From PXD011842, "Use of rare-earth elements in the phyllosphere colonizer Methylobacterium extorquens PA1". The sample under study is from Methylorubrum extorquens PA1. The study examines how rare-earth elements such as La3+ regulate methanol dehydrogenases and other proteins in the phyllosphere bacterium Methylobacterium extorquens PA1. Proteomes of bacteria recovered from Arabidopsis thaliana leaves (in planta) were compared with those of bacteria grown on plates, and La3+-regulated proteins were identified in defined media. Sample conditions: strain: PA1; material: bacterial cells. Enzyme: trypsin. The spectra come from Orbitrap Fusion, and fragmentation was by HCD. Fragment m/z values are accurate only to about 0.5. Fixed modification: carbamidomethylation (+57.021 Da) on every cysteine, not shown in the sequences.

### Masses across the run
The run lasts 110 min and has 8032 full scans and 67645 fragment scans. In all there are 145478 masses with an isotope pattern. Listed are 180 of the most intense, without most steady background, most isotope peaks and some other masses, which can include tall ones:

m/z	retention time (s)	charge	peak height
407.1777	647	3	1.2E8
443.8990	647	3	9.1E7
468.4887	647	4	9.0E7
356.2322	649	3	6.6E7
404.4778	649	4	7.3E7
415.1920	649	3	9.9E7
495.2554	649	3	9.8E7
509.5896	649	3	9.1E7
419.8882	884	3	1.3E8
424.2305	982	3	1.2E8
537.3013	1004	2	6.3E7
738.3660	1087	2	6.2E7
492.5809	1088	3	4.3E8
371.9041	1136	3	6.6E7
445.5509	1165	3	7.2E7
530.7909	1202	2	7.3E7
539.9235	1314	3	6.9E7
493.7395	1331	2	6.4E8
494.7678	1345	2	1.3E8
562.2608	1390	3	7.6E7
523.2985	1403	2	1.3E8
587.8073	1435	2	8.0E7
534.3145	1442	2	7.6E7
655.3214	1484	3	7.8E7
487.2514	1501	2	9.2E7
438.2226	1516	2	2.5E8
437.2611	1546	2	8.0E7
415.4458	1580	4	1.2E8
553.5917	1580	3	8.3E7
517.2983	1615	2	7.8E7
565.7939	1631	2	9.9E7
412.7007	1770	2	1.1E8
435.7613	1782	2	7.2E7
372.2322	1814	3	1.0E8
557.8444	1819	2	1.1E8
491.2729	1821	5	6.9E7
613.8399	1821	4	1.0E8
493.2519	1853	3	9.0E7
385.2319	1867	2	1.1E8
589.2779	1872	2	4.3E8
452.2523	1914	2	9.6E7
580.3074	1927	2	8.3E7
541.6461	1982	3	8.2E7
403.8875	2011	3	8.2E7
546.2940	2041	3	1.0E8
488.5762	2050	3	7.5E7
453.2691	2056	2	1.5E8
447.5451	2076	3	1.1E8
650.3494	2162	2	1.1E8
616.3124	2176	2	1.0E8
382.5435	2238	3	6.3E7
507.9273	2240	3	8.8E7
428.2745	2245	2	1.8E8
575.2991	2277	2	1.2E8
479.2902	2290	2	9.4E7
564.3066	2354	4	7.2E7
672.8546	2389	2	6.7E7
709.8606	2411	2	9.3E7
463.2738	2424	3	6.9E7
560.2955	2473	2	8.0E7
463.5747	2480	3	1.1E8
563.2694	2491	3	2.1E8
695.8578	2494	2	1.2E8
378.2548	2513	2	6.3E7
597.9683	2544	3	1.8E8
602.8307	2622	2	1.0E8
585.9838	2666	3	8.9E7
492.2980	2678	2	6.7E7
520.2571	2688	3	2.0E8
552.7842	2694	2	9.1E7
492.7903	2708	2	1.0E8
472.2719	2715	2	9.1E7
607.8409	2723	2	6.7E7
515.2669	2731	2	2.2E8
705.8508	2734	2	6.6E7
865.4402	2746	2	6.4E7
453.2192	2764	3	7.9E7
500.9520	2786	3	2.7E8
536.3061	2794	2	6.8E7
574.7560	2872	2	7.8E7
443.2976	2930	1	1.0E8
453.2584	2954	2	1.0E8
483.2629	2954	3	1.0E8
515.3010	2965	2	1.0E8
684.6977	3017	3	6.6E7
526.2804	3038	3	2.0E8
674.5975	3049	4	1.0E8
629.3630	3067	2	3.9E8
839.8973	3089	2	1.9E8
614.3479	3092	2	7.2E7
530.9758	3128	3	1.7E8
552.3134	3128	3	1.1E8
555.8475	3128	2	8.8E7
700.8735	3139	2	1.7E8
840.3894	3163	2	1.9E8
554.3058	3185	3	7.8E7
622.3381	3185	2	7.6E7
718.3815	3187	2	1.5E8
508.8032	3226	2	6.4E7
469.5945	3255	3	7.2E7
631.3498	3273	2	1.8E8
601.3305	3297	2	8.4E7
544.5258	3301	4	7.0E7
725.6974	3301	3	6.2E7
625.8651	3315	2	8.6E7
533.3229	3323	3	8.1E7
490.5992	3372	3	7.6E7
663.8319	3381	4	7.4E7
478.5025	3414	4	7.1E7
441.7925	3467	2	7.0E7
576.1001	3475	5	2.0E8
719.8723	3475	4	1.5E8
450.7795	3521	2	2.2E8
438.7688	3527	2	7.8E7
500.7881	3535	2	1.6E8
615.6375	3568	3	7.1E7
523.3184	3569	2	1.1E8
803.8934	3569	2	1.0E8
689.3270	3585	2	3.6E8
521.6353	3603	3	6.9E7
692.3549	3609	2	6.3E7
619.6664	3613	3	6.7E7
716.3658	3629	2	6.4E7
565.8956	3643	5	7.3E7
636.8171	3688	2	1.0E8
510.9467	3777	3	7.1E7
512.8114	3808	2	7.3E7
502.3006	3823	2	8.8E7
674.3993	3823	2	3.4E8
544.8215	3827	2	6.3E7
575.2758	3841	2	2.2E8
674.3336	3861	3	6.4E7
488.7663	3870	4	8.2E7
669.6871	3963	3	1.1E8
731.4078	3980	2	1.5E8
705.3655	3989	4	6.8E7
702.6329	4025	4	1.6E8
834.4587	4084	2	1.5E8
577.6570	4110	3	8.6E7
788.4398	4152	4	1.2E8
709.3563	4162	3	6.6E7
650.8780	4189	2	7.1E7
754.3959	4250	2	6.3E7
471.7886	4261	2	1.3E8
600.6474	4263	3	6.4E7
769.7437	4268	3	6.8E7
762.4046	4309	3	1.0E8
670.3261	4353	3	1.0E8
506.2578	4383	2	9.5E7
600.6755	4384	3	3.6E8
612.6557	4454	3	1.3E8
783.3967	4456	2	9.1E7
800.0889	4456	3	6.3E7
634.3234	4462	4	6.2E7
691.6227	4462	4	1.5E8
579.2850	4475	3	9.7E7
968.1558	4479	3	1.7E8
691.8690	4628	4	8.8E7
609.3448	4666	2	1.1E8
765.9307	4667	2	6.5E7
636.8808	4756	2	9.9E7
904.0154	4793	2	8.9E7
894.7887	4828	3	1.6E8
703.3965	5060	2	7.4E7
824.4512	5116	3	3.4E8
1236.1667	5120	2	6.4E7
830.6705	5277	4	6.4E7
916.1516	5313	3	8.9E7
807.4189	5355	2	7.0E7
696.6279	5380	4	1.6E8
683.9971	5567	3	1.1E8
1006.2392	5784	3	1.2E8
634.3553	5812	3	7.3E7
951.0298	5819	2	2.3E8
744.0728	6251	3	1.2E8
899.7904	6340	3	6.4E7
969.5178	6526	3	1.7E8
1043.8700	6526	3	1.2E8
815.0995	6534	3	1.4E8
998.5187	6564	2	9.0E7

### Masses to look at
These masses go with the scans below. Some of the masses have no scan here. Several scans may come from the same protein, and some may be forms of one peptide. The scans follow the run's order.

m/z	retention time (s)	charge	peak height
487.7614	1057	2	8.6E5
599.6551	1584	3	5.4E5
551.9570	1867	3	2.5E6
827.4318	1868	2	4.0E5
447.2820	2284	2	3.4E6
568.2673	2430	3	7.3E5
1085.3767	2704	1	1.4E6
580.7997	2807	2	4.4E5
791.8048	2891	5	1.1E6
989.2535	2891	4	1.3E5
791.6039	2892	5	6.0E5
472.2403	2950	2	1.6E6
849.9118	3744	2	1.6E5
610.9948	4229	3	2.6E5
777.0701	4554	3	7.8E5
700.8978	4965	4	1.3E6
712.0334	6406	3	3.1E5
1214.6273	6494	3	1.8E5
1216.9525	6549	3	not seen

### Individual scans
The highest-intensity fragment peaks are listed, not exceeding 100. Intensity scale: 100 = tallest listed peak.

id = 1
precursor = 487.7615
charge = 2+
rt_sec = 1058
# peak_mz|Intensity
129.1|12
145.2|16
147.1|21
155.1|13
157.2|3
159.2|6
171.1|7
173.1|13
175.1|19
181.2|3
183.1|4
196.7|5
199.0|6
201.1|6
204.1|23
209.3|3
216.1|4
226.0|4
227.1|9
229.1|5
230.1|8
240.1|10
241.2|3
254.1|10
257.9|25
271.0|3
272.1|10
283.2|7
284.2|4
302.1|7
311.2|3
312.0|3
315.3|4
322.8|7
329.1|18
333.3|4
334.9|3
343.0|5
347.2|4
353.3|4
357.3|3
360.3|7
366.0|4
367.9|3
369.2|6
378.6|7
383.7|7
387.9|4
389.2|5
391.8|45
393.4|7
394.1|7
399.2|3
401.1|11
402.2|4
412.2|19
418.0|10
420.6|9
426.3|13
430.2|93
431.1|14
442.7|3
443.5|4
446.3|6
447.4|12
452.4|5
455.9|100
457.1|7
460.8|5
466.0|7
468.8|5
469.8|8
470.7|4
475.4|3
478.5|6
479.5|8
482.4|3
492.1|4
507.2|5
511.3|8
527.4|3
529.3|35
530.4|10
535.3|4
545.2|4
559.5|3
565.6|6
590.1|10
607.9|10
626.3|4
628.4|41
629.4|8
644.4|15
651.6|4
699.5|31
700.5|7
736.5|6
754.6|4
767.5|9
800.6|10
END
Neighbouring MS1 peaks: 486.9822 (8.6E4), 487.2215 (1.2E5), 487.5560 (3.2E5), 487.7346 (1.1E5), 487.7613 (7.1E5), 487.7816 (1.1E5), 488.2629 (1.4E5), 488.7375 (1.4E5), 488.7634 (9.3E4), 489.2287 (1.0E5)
Sequences that fit:
  SSTAVVPEGK [almost certain]
Source protein: Serine/threonine protein kinase (KEC54_22785, A0AAX3WCG6, Methylorubrum extorquens)
Peak identities: 204.1 = y2, 333.3 = y3, 430.2 = y4, 529.3 = y5, 628.4 = y6, 699.5 = y7, 800.6 = y8, 175.1 = b2, 347.2 = b4, 446.3 = b5, 129.1 = y1-H2O, 412.2 = y4-H2O, 511.3 = y5-H2O, 391.8 = y8-H2O^2+, 157.2 = b2-H2O, 329.1 = b4-H2O, 527.4 = b6-H2O, 147.1 = y1 or a2, 431.1 = y4 isotope, 530.4 = y5 isotope, 629.4 = y6 isotope, 700.5 = y7 isotope

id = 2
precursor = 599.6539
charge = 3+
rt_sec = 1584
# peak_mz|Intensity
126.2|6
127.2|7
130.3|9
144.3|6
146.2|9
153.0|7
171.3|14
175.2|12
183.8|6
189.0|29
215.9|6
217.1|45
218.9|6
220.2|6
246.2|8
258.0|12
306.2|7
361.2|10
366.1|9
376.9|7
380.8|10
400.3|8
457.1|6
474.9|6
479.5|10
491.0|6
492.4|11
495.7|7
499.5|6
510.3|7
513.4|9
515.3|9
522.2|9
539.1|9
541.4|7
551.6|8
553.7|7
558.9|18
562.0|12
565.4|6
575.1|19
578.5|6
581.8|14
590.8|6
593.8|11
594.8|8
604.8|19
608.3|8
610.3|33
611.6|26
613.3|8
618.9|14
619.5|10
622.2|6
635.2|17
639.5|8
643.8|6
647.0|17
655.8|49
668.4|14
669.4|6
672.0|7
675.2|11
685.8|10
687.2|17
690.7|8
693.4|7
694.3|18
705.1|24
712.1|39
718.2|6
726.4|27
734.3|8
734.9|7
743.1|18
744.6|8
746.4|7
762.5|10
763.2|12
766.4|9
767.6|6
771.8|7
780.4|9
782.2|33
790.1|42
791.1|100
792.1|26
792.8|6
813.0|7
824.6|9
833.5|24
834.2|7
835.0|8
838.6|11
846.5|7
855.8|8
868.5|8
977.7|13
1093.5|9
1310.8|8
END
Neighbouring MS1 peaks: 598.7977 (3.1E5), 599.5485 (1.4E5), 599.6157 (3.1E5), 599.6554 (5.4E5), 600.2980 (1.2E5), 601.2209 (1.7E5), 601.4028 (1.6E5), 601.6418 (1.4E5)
Sequences that fit:
  SEGTIDTGQKGIAGHVVK [almost certain]
Source protein: Flagellar motor protein MotA (BK022_09820, A0A1S1P1C1, Methylorubrum extorquens)
Peak identities: 246.2 = y2, 610.3 = y6, 780.4 = y8, 1093.5 = y11, 655.8 = y13^2+, 712.1 = y14^2+, 791.1 = y16^2+, 217.1 = b2, 189.0 = a2, 539.1 = y5 or y11-NH3^2+, 762.5 = y15^2+ or y8-H2O, 593.8 = p-H2O^3+

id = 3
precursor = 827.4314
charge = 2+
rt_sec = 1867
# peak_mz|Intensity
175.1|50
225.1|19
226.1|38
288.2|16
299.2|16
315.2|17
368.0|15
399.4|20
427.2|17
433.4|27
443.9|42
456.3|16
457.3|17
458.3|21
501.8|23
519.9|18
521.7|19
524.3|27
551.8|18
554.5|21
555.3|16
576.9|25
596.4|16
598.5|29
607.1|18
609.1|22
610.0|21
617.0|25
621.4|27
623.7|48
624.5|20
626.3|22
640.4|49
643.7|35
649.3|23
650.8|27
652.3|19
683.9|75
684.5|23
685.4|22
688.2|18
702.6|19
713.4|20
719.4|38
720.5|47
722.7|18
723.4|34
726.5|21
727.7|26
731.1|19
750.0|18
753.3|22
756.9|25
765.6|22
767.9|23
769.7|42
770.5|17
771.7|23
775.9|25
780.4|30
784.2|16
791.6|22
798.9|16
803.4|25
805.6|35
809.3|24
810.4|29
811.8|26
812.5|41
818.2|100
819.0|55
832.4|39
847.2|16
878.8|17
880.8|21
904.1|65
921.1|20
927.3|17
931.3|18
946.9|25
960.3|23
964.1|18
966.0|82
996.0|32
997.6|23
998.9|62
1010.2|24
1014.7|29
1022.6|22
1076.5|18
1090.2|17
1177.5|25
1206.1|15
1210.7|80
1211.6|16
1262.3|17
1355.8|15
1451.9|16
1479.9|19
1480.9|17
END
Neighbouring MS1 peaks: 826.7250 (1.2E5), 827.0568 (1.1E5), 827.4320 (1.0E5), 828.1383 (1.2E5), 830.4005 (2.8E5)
Sequences that fit:
  SAERPTGEVSPPSAIR [highly likely]
Source protein: Serine/threonine protein kinase (KEC54_22785, A0AAX3WCG6, Methylorubrum extorquens)
Peak identities: 175.1 = y1, 640.4 = y6, 1210.7 = y12, 427.2 = b4-NH3, 524.3 = b5-NH3, 810.4 = b8-H2O, 288.2 = b3 or y2, 683.9 = y13^2+ or b14^2+, 818.2 = p-H2O^2+, 1211.6 = y12 isotope

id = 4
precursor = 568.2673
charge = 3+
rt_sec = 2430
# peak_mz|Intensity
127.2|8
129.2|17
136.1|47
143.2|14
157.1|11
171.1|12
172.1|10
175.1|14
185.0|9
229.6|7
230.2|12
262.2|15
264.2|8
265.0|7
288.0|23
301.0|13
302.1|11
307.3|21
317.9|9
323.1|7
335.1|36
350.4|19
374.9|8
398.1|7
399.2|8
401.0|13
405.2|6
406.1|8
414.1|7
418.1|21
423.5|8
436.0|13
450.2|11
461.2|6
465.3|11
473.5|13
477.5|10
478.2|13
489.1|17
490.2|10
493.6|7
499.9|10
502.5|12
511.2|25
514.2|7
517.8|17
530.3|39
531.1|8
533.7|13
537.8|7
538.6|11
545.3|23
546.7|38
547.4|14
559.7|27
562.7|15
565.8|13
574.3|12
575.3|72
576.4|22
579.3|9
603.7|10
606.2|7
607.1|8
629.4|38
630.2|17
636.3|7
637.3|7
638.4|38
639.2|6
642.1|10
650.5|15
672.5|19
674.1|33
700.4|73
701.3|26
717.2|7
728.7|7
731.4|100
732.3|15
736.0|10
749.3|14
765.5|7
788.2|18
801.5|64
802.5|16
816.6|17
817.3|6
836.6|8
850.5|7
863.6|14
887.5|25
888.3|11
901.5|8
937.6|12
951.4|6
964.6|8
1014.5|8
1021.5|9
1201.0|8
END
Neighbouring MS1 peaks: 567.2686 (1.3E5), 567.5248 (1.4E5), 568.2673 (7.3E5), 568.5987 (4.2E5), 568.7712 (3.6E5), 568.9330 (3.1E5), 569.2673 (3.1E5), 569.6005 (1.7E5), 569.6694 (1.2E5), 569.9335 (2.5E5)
Sequences that fit:
  AGLDAWRDQDPSESR [almost certain]
Source protein: Flagellar motor protein MotA (BK022_09820, A0A1S1P1C1, Methylorubrum extorquens)
Peak identities: 175.1 = y1, 262.2 = y2, 478.2 = y4, 575.3 = y5, 545.3 = y9^2+, 638.4 = y10^2+, 674.1 = y11^2+, 731.4 = y12^2+, 788.2 = y13^2+, 816.6 = y14^2+, 129.2 = b2, 157.1 = y1-H2O, 461.2 = y4-NH3, 629.4 = y10-H2O^2+, 576.4 = y5 isotope

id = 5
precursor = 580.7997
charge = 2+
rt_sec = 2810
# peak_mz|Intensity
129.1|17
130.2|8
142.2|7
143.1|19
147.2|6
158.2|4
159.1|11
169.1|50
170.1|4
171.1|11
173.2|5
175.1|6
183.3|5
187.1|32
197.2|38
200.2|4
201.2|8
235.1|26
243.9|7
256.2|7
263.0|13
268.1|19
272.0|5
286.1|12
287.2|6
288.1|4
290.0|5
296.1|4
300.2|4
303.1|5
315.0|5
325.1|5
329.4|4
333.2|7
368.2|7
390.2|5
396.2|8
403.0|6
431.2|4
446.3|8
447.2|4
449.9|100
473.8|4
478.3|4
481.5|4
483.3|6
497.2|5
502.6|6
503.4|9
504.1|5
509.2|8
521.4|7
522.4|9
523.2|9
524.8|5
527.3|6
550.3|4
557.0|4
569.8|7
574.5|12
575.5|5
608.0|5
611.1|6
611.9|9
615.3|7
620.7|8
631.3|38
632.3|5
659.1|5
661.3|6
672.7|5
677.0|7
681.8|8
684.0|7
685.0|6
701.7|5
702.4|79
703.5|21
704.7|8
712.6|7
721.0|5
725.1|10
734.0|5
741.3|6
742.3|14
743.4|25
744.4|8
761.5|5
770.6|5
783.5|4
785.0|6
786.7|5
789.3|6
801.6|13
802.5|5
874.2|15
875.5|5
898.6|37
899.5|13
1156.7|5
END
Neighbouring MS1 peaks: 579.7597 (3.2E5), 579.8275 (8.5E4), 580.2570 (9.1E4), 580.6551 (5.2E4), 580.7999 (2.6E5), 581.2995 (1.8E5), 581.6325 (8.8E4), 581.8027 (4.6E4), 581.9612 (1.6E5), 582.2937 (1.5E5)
Sequences that fit:
  MMPVAGALSQR [almost certain]
Source protein: NUDIX hydrolase (KEC54_13370, A0AAX3WQV2, Methylorubrum extorquens)
Peak identities: 175.1 = y1, 303.1 = y2, 390.2 = y3, 503.4 = y4, 574.5 = y5, 631.3 = y6, 702.4 = y7, 801.6 = y8, 898.6 = y9, 449.9 = y9^2+, 263.0 = b2, 158.2 = y1-NH3, 286.1 = y2-NH3, 783.5 = y8-H2O, 235.1 = a2, 431.2 = a4, 743.4 = a8, 575.5 = y5 isotope, 632.3 = y6 isotope, 703.5 = y7 isotope, 802.5 = y8 isotope, 899.5 = y9 isotope

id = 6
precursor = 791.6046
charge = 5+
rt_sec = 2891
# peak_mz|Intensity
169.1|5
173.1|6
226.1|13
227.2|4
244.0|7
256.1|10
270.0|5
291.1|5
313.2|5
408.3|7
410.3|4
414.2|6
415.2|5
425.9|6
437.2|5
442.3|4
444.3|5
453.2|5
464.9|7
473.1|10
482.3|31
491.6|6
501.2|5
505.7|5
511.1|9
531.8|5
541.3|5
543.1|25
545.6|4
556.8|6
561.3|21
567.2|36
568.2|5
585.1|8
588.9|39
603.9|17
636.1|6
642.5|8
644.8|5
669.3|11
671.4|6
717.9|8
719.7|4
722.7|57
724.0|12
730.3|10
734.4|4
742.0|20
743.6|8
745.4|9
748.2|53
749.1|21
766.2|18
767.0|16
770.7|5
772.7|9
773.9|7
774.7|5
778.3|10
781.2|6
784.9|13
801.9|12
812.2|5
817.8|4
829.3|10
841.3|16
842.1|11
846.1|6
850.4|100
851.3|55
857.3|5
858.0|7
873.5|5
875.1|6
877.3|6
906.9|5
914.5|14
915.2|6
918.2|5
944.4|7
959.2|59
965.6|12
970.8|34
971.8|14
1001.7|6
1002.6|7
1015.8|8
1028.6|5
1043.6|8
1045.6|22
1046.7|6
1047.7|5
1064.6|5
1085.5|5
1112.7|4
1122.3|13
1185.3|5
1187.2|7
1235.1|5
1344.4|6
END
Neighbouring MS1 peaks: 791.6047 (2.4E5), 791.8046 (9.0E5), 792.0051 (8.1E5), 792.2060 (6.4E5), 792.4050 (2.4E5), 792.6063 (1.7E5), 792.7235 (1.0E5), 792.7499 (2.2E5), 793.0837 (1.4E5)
Sequences that fit:
  MRQEAEQATPQSLDQPDSDQPASPAATPRPVLLRPR [highly likely]
Source protein: NUDIX hydrolase (KEC54_13370, A0AAX3WQV2, Methylorubrum extorquens)
Peak identities: 541.3 = y4, 850.4 = y7, 722.7 = y13^2+, 766.2 = y14^2+, 801.9 = y15^2+, 748.2 = y21^3+, 1185.3 = y22^2+, 970.8 = y27^3+, 745.4 = b6, 873.5 = b7, 944.4 = b8, 473.1 = b8^2+, 1045.6 = b9, 851.3 = y7 isotope, 1046.7 = b9 isotope

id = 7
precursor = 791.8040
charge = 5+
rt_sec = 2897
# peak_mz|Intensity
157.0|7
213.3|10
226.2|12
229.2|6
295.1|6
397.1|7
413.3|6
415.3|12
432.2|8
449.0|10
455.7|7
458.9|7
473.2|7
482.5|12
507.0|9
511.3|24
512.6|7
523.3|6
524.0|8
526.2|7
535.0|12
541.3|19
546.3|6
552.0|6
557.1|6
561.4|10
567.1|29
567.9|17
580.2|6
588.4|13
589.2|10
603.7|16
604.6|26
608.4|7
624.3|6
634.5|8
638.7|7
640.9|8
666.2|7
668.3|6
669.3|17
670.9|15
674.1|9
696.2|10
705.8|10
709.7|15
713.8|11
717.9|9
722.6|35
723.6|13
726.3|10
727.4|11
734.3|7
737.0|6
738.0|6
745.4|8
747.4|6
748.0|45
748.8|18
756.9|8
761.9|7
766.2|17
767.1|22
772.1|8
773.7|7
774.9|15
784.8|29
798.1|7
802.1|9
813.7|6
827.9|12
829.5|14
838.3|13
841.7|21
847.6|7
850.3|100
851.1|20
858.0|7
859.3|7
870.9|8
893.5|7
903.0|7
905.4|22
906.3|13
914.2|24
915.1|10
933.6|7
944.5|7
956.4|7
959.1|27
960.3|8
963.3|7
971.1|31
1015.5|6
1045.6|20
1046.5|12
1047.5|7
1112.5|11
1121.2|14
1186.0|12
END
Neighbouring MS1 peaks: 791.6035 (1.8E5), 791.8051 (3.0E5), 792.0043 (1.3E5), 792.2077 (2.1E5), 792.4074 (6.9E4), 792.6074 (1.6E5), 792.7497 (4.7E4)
Sequences that fit:
  MRQEAEQATPQSLDQPDSDQPASPAATPRPVLLRPR isolated at M+1 [less likely]
Source protein: NUDIX hydrolase (KEC54_13370, A0AAX3WQV2, Methylorubrum extorquens), if the peptide is right
Peak identities: 541.3 = y4, 674.1 = y12^2+, 722.6 = y13^2+, 766.2 = y14^2+, 914.2 = y17^2+, 1121.2 = y21^2+, 748.0 = y21^3+, 745.4 = b6, 944.5 = b8, 1045.6 = b9, 157.0 = y1-H2O, 850.3 = y7 or y16^2+, 1046.5 = b9 isotope

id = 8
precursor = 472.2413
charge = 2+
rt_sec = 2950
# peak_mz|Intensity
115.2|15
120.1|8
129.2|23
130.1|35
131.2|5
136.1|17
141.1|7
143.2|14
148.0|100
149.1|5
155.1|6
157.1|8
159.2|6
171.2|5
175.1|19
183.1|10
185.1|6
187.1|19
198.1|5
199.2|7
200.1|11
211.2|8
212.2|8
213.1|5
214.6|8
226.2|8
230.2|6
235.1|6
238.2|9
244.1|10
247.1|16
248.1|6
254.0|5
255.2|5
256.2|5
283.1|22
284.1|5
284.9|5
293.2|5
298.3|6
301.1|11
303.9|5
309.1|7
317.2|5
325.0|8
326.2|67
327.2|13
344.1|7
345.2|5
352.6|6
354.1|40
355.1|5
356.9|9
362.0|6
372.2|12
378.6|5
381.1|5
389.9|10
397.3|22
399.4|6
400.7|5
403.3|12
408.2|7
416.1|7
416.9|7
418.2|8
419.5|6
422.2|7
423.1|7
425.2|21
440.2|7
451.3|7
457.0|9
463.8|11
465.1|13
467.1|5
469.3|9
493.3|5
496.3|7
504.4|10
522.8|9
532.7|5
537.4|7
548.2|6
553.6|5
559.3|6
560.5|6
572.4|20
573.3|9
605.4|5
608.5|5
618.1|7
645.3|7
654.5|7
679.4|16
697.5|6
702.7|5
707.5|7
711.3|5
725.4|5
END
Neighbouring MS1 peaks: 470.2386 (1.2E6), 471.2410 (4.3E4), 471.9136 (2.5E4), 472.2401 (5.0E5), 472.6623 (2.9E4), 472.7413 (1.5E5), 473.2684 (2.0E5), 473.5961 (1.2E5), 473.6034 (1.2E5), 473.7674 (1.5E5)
Sequences that fit:
  AAGTAPLDVE [almost certain]
Source protein: Exodeoxyribonuclease 7 small subunit (xseB, B7KQR0, Methylorubrum extorquens)
Peak identities: 148.0 = y1, 247.1 = y2, 572.4 = y5, 143.2 = b2, 200.1 = b3, 301.1 = b4, 372.2 = b5, 469.3 = b6, 130.1 = y1-H2O, 283.1 = b4-H2O, 354.1 = b5-H2O, 451.3 = b6-H2O, 679.4 = b8-H2O, 355.1 = b5-H2O isotope, 573.3 = y5 isotope

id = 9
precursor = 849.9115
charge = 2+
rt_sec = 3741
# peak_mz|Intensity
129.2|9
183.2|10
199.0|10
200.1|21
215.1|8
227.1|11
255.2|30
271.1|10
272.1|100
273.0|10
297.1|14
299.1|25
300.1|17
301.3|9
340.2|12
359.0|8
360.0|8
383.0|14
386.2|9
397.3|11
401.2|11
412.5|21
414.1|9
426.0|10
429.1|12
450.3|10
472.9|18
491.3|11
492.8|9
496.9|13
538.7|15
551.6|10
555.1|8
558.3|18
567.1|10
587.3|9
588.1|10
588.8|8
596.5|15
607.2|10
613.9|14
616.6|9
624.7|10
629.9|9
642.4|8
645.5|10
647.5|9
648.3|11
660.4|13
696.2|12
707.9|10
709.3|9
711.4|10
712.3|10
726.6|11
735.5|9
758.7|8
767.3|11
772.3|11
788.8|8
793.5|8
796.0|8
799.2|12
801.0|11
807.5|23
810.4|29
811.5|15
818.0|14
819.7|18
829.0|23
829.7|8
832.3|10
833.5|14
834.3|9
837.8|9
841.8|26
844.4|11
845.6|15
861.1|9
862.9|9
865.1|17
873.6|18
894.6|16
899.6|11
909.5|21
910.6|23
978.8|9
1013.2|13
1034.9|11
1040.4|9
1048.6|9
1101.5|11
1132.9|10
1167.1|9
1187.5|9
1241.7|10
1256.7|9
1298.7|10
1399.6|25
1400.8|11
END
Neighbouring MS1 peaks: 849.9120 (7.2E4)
Sequences that fit:
  WITGSNMVVDGGYTAK [almost certain]
Source protein: Short-chain dehydrogenase (BK022_02430, A0A1S1PDA8, Methylorubrum extorquens)
Peak identities: 711.4 = y7, 810.4 = y8, 909.5 = y9, 1040.4 = y10, 1241.7 = y12, 1298.7 = y13, 1399.6 = y14, 401.2 = b3, 772.3 = b7-H2O, 272.1 = a2, 811.5 = y8 isotope, 1400.8 = y14 isotope

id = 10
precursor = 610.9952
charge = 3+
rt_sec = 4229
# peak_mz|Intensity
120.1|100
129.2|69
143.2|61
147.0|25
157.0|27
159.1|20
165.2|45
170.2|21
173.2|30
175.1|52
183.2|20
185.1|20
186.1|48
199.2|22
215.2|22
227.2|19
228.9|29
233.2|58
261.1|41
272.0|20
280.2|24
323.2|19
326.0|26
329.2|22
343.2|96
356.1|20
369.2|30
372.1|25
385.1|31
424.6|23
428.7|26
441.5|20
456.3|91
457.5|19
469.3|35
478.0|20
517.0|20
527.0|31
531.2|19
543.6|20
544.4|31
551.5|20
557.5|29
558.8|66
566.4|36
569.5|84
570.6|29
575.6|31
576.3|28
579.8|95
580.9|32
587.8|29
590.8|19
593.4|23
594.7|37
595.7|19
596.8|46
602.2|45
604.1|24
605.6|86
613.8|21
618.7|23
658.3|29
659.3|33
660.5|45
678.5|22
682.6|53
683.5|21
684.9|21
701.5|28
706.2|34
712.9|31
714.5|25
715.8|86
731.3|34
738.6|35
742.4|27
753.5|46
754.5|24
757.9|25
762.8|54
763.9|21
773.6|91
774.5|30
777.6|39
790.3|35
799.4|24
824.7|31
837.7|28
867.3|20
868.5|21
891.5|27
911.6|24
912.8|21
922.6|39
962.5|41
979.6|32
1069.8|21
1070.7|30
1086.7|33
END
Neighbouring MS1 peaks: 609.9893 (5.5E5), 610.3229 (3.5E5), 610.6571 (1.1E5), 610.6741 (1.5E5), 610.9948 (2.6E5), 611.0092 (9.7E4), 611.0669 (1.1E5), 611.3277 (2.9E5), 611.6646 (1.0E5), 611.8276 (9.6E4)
Sequences that fit:
  FCGIFHSAGTALILPAR [almost certain]
Source protein: Short-chain dehydrogenase (BK022_02430, A0A1S1PDA8, Methylorubrum extorquens)
Peak identities: 175.1 = y1, 343.2 = y3, 456.3 = y4, 228.9 = y4^2+, 569.5 = y5, 682.6 = y6, 753.5 = y7, 911.6 = y9, 1069.8 = y11, 604.1 = y12^2+, 762.8 = y15^2+, 575.6 = b11^2+, 157.0 = y1-H2O, 280.2 = a2, 120.1 = immonium F, 457.5 = y4 isotope, 570.6 = y5 isotope, 683.5 = y6 isotope, 754.5 = y7 isotope

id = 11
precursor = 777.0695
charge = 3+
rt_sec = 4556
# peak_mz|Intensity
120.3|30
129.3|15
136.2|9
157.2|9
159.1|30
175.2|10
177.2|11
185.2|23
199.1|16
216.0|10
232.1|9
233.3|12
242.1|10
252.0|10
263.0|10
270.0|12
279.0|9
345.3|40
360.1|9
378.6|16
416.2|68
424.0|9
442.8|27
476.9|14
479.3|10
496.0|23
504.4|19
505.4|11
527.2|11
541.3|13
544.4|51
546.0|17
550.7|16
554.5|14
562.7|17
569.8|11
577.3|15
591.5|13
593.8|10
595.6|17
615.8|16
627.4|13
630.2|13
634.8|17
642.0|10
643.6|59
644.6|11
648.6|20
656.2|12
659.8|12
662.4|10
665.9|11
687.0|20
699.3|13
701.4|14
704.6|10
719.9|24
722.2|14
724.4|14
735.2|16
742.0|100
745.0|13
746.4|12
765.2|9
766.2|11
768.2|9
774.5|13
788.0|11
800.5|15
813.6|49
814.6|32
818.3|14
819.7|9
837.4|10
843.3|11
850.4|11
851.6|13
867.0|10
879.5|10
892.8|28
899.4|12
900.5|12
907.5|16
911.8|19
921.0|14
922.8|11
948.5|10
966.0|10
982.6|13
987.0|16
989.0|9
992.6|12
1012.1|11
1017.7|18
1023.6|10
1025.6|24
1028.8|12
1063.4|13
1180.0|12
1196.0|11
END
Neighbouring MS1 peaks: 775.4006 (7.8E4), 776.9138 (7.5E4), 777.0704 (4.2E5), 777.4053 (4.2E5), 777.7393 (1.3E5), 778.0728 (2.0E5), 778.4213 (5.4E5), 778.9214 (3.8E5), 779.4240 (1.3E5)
Sequences that fit:
  SVPAHVVGYDGETGFGLVQALGR [almost certain]
Source protein: Serine protease (KEC54_21925, A0AAX3WDS5, Methylorubrum extorquens)
Peak identities: 175.2 = y1, 232.1 = y2, 345.3 = y3, 416.2 = y4, 544.4 = y5, 643.6 = y6, 813.6 = y8, 1017.7 = y10, 1023.6 = y20^2+, 591.5 = b6, 1025.6 = b10, 157.2 = y1-H2O, 120.3 = immonium F, 136.2 = immonium Y, 644.6 = y6 isotope, 814.6 = y8 isotope

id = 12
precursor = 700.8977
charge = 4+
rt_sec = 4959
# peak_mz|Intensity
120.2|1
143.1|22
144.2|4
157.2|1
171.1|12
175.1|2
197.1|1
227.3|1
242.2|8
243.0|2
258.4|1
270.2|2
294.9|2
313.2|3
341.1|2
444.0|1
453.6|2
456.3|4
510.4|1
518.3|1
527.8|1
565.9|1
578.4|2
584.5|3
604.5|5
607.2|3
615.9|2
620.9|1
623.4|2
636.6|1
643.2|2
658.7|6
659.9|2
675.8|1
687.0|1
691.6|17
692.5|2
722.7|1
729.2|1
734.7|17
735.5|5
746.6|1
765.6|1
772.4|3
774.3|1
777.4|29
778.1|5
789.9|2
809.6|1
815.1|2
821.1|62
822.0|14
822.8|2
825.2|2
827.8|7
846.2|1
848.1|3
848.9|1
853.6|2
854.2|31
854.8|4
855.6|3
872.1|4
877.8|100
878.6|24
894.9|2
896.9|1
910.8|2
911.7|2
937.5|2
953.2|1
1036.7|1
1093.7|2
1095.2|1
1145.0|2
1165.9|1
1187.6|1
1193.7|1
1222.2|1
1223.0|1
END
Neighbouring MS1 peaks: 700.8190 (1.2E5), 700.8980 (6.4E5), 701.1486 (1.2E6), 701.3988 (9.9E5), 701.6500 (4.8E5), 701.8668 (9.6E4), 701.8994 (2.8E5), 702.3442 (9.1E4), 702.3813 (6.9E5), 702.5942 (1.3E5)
Sequences that fit: unassigned

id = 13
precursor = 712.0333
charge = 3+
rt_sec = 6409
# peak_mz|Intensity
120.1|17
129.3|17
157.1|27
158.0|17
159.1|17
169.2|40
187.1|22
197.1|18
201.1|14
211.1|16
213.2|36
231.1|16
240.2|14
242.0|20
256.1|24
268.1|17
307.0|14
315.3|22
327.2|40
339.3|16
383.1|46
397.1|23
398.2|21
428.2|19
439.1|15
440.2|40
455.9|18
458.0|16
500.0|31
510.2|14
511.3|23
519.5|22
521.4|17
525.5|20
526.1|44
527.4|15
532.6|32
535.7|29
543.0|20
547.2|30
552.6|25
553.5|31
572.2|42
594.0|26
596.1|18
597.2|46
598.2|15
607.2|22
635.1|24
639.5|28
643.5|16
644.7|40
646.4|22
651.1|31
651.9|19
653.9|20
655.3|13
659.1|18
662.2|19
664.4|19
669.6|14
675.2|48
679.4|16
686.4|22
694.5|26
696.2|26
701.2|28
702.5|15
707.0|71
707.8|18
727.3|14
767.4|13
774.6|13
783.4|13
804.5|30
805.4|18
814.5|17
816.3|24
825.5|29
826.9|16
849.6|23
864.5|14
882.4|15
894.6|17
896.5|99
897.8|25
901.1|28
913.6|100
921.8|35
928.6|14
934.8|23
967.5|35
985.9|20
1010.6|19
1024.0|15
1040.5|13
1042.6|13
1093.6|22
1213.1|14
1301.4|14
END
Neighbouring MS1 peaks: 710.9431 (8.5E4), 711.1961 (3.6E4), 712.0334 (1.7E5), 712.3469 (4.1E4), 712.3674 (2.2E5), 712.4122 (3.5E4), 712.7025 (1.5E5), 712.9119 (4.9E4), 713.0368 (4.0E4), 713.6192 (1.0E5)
Sequences that fit:
  AGDVLTEVAGEPVADLAGFFR [almost certain]
Source protein: Serine protease (KEC54_21925, A0AAX3WDS5, Methylorubrum extorquens)
Peak identities: 526.1 = y4, 597.2 = y5, 825.5 = y7, 896.5 = y8, 547.2 = y10^2+, 675.2 = y13^2+, 129.3 = b2, 686.4 = b7, 913.6 = b10, 1042.6 = b11, 767.4 = b8-H2O, 120.1 = immonium F, 598.2 = y5 isotope

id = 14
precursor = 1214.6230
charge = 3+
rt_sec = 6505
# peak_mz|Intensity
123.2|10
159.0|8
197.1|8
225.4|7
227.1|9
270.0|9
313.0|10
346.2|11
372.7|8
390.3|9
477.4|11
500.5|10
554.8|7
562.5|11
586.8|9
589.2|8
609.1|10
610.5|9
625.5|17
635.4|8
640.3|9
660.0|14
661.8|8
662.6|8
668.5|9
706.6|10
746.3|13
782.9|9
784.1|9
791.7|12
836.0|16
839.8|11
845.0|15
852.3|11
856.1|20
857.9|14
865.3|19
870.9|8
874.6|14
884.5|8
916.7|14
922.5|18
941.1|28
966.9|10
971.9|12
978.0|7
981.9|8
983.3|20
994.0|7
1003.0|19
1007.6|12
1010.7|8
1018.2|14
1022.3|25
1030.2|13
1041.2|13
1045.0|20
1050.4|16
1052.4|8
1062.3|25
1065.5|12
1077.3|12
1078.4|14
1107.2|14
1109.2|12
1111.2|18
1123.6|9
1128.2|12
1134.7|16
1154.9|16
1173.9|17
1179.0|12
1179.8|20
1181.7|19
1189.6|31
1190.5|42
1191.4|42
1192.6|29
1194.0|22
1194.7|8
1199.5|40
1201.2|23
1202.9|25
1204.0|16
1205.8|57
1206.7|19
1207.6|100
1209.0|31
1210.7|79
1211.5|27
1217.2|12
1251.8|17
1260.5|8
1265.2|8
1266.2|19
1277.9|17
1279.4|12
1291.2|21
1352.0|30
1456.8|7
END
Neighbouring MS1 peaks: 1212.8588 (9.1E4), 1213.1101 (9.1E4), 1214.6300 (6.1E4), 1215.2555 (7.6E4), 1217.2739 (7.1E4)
Sequences that fit: no confident match

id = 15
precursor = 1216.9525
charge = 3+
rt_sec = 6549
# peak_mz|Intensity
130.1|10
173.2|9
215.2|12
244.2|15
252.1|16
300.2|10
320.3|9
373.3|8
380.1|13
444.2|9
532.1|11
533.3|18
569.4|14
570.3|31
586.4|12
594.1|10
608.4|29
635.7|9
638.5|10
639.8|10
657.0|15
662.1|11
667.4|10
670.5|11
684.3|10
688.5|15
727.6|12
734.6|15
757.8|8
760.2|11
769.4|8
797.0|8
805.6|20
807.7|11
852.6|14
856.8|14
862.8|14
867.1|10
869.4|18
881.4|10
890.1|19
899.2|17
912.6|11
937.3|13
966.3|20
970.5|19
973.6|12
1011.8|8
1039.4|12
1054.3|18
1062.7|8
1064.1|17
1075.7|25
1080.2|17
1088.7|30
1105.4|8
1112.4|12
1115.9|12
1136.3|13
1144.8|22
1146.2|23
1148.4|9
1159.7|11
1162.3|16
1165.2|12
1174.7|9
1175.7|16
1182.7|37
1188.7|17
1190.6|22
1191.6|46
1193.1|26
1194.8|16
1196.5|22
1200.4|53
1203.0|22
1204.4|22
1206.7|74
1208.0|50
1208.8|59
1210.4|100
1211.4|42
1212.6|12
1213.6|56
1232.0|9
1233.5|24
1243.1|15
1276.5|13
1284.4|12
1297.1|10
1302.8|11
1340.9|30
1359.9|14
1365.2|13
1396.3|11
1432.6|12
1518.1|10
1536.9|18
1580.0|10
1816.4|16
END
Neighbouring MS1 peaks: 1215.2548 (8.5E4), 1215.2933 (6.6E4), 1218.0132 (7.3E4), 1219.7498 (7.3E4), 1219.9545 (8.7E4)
Sequences that fit: none found

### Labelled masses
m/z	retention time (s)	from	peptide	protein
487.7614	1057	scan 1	SSTAVVPEGK	Serine/threonine protein kinase (A0AAX3WCG6)
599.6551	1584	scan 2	SEGTIDTGQKGIAGHVVK	Flagellar motor protein MotA (A0A1S1P1C1)
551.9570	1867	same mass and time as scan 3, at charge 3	SAERPTGEVSPPSAIR	Serine/threonine protein kinase (A0AAX3WCG6)
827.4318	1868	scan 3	SAERPTGEVSPPSAIR	Serine/threonine protein kinase (A0AAX3WCG6)
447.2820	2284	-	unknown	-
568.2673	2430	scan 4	AGLDAWRDQDPSESR	Flagellar motor protein MotA (A0A1S1P1C1)
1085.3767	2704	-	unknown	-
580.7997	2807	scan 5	MMPVAGALSQR	NUDIX hydrolase (A0AAX3WQV2)
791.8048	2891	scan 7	MRQEAEQATPQSLDQPDSDQPASPAATPRPVLLRPR isolated at M+1 (only a guess)	NUDIX hydrolase (A0AAX3WQV2), if the peptide is right
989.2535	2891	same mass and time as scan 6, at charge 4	MRQEAEQATPQSLDQPDSDQPASPAATPRPVLLRPR	NUDIX hydrolase (A0AAX3WQV2)
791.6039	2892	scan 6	MRQEAEQATPQSLDQPDSDQPASPAATPRPVLLRPR	NUDIX hydrolase (A0AAX3WQV2)
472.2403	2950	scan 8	AAGTAPLDVE	xseB
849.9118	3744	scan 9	WITGSNMVVDGGYTAK	Short-chain dehydrogenase (A0A1S1PDA8)
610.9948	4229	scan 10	FCGIFHSAGTALILPAR	Short-chain dehydrogenase (A0A1S1PDA8)
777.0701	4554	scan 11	SVPAHVVGYDGETGFGLVQALGR	Serine protease (A0AAX3WDS5)
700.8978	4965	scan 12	unknown	-
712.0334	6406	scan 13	AGDVLTEVAGEPVADLAGFFR	Serine protease (A0AAX3WDS5)
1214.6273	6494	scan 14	unknown	-
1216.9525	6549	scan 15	unknown	-

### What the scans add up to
- Scans 1 and 3: 2 peptides of Serine/threonine protein kinase (KEC54_22785, A0AAX3WCG6, Methylorubrum extorquens). These scans cover residues 55-80 of its 103 residues.
- Scans 2 and 4: 2 peptides of Flagellar motor protein MotA (BK022_09820, A0A1S1P1C1, Methylorubrum extorquens). These scans cover residues 71-103 of its 233 residues.
- Scans 5 and 6: 2 peptides of NUDIX hydrolase (KEC54_13370, A0AAX3WQV2, Methylorubrum extorquens). These scans cover residues 1-36 and 82-92 of its 257 residues. Scan 7 may belong here too.
- Scans 9 and 10: 2 peptides of Short-chain dehydrogenase (BK022_02430, A0A1S1PDA8, Methylorubrum extorquens). These scans cover residues 86-102 and 238-253 of its 253 residues.
- Scans 11 and 13: 2 peptides of Serine protease (KEC54_21925, A0AAX3WDS5, Methylorubrum extorquens). These scans cover residues 87-109 and 262-282 of its 324 residues.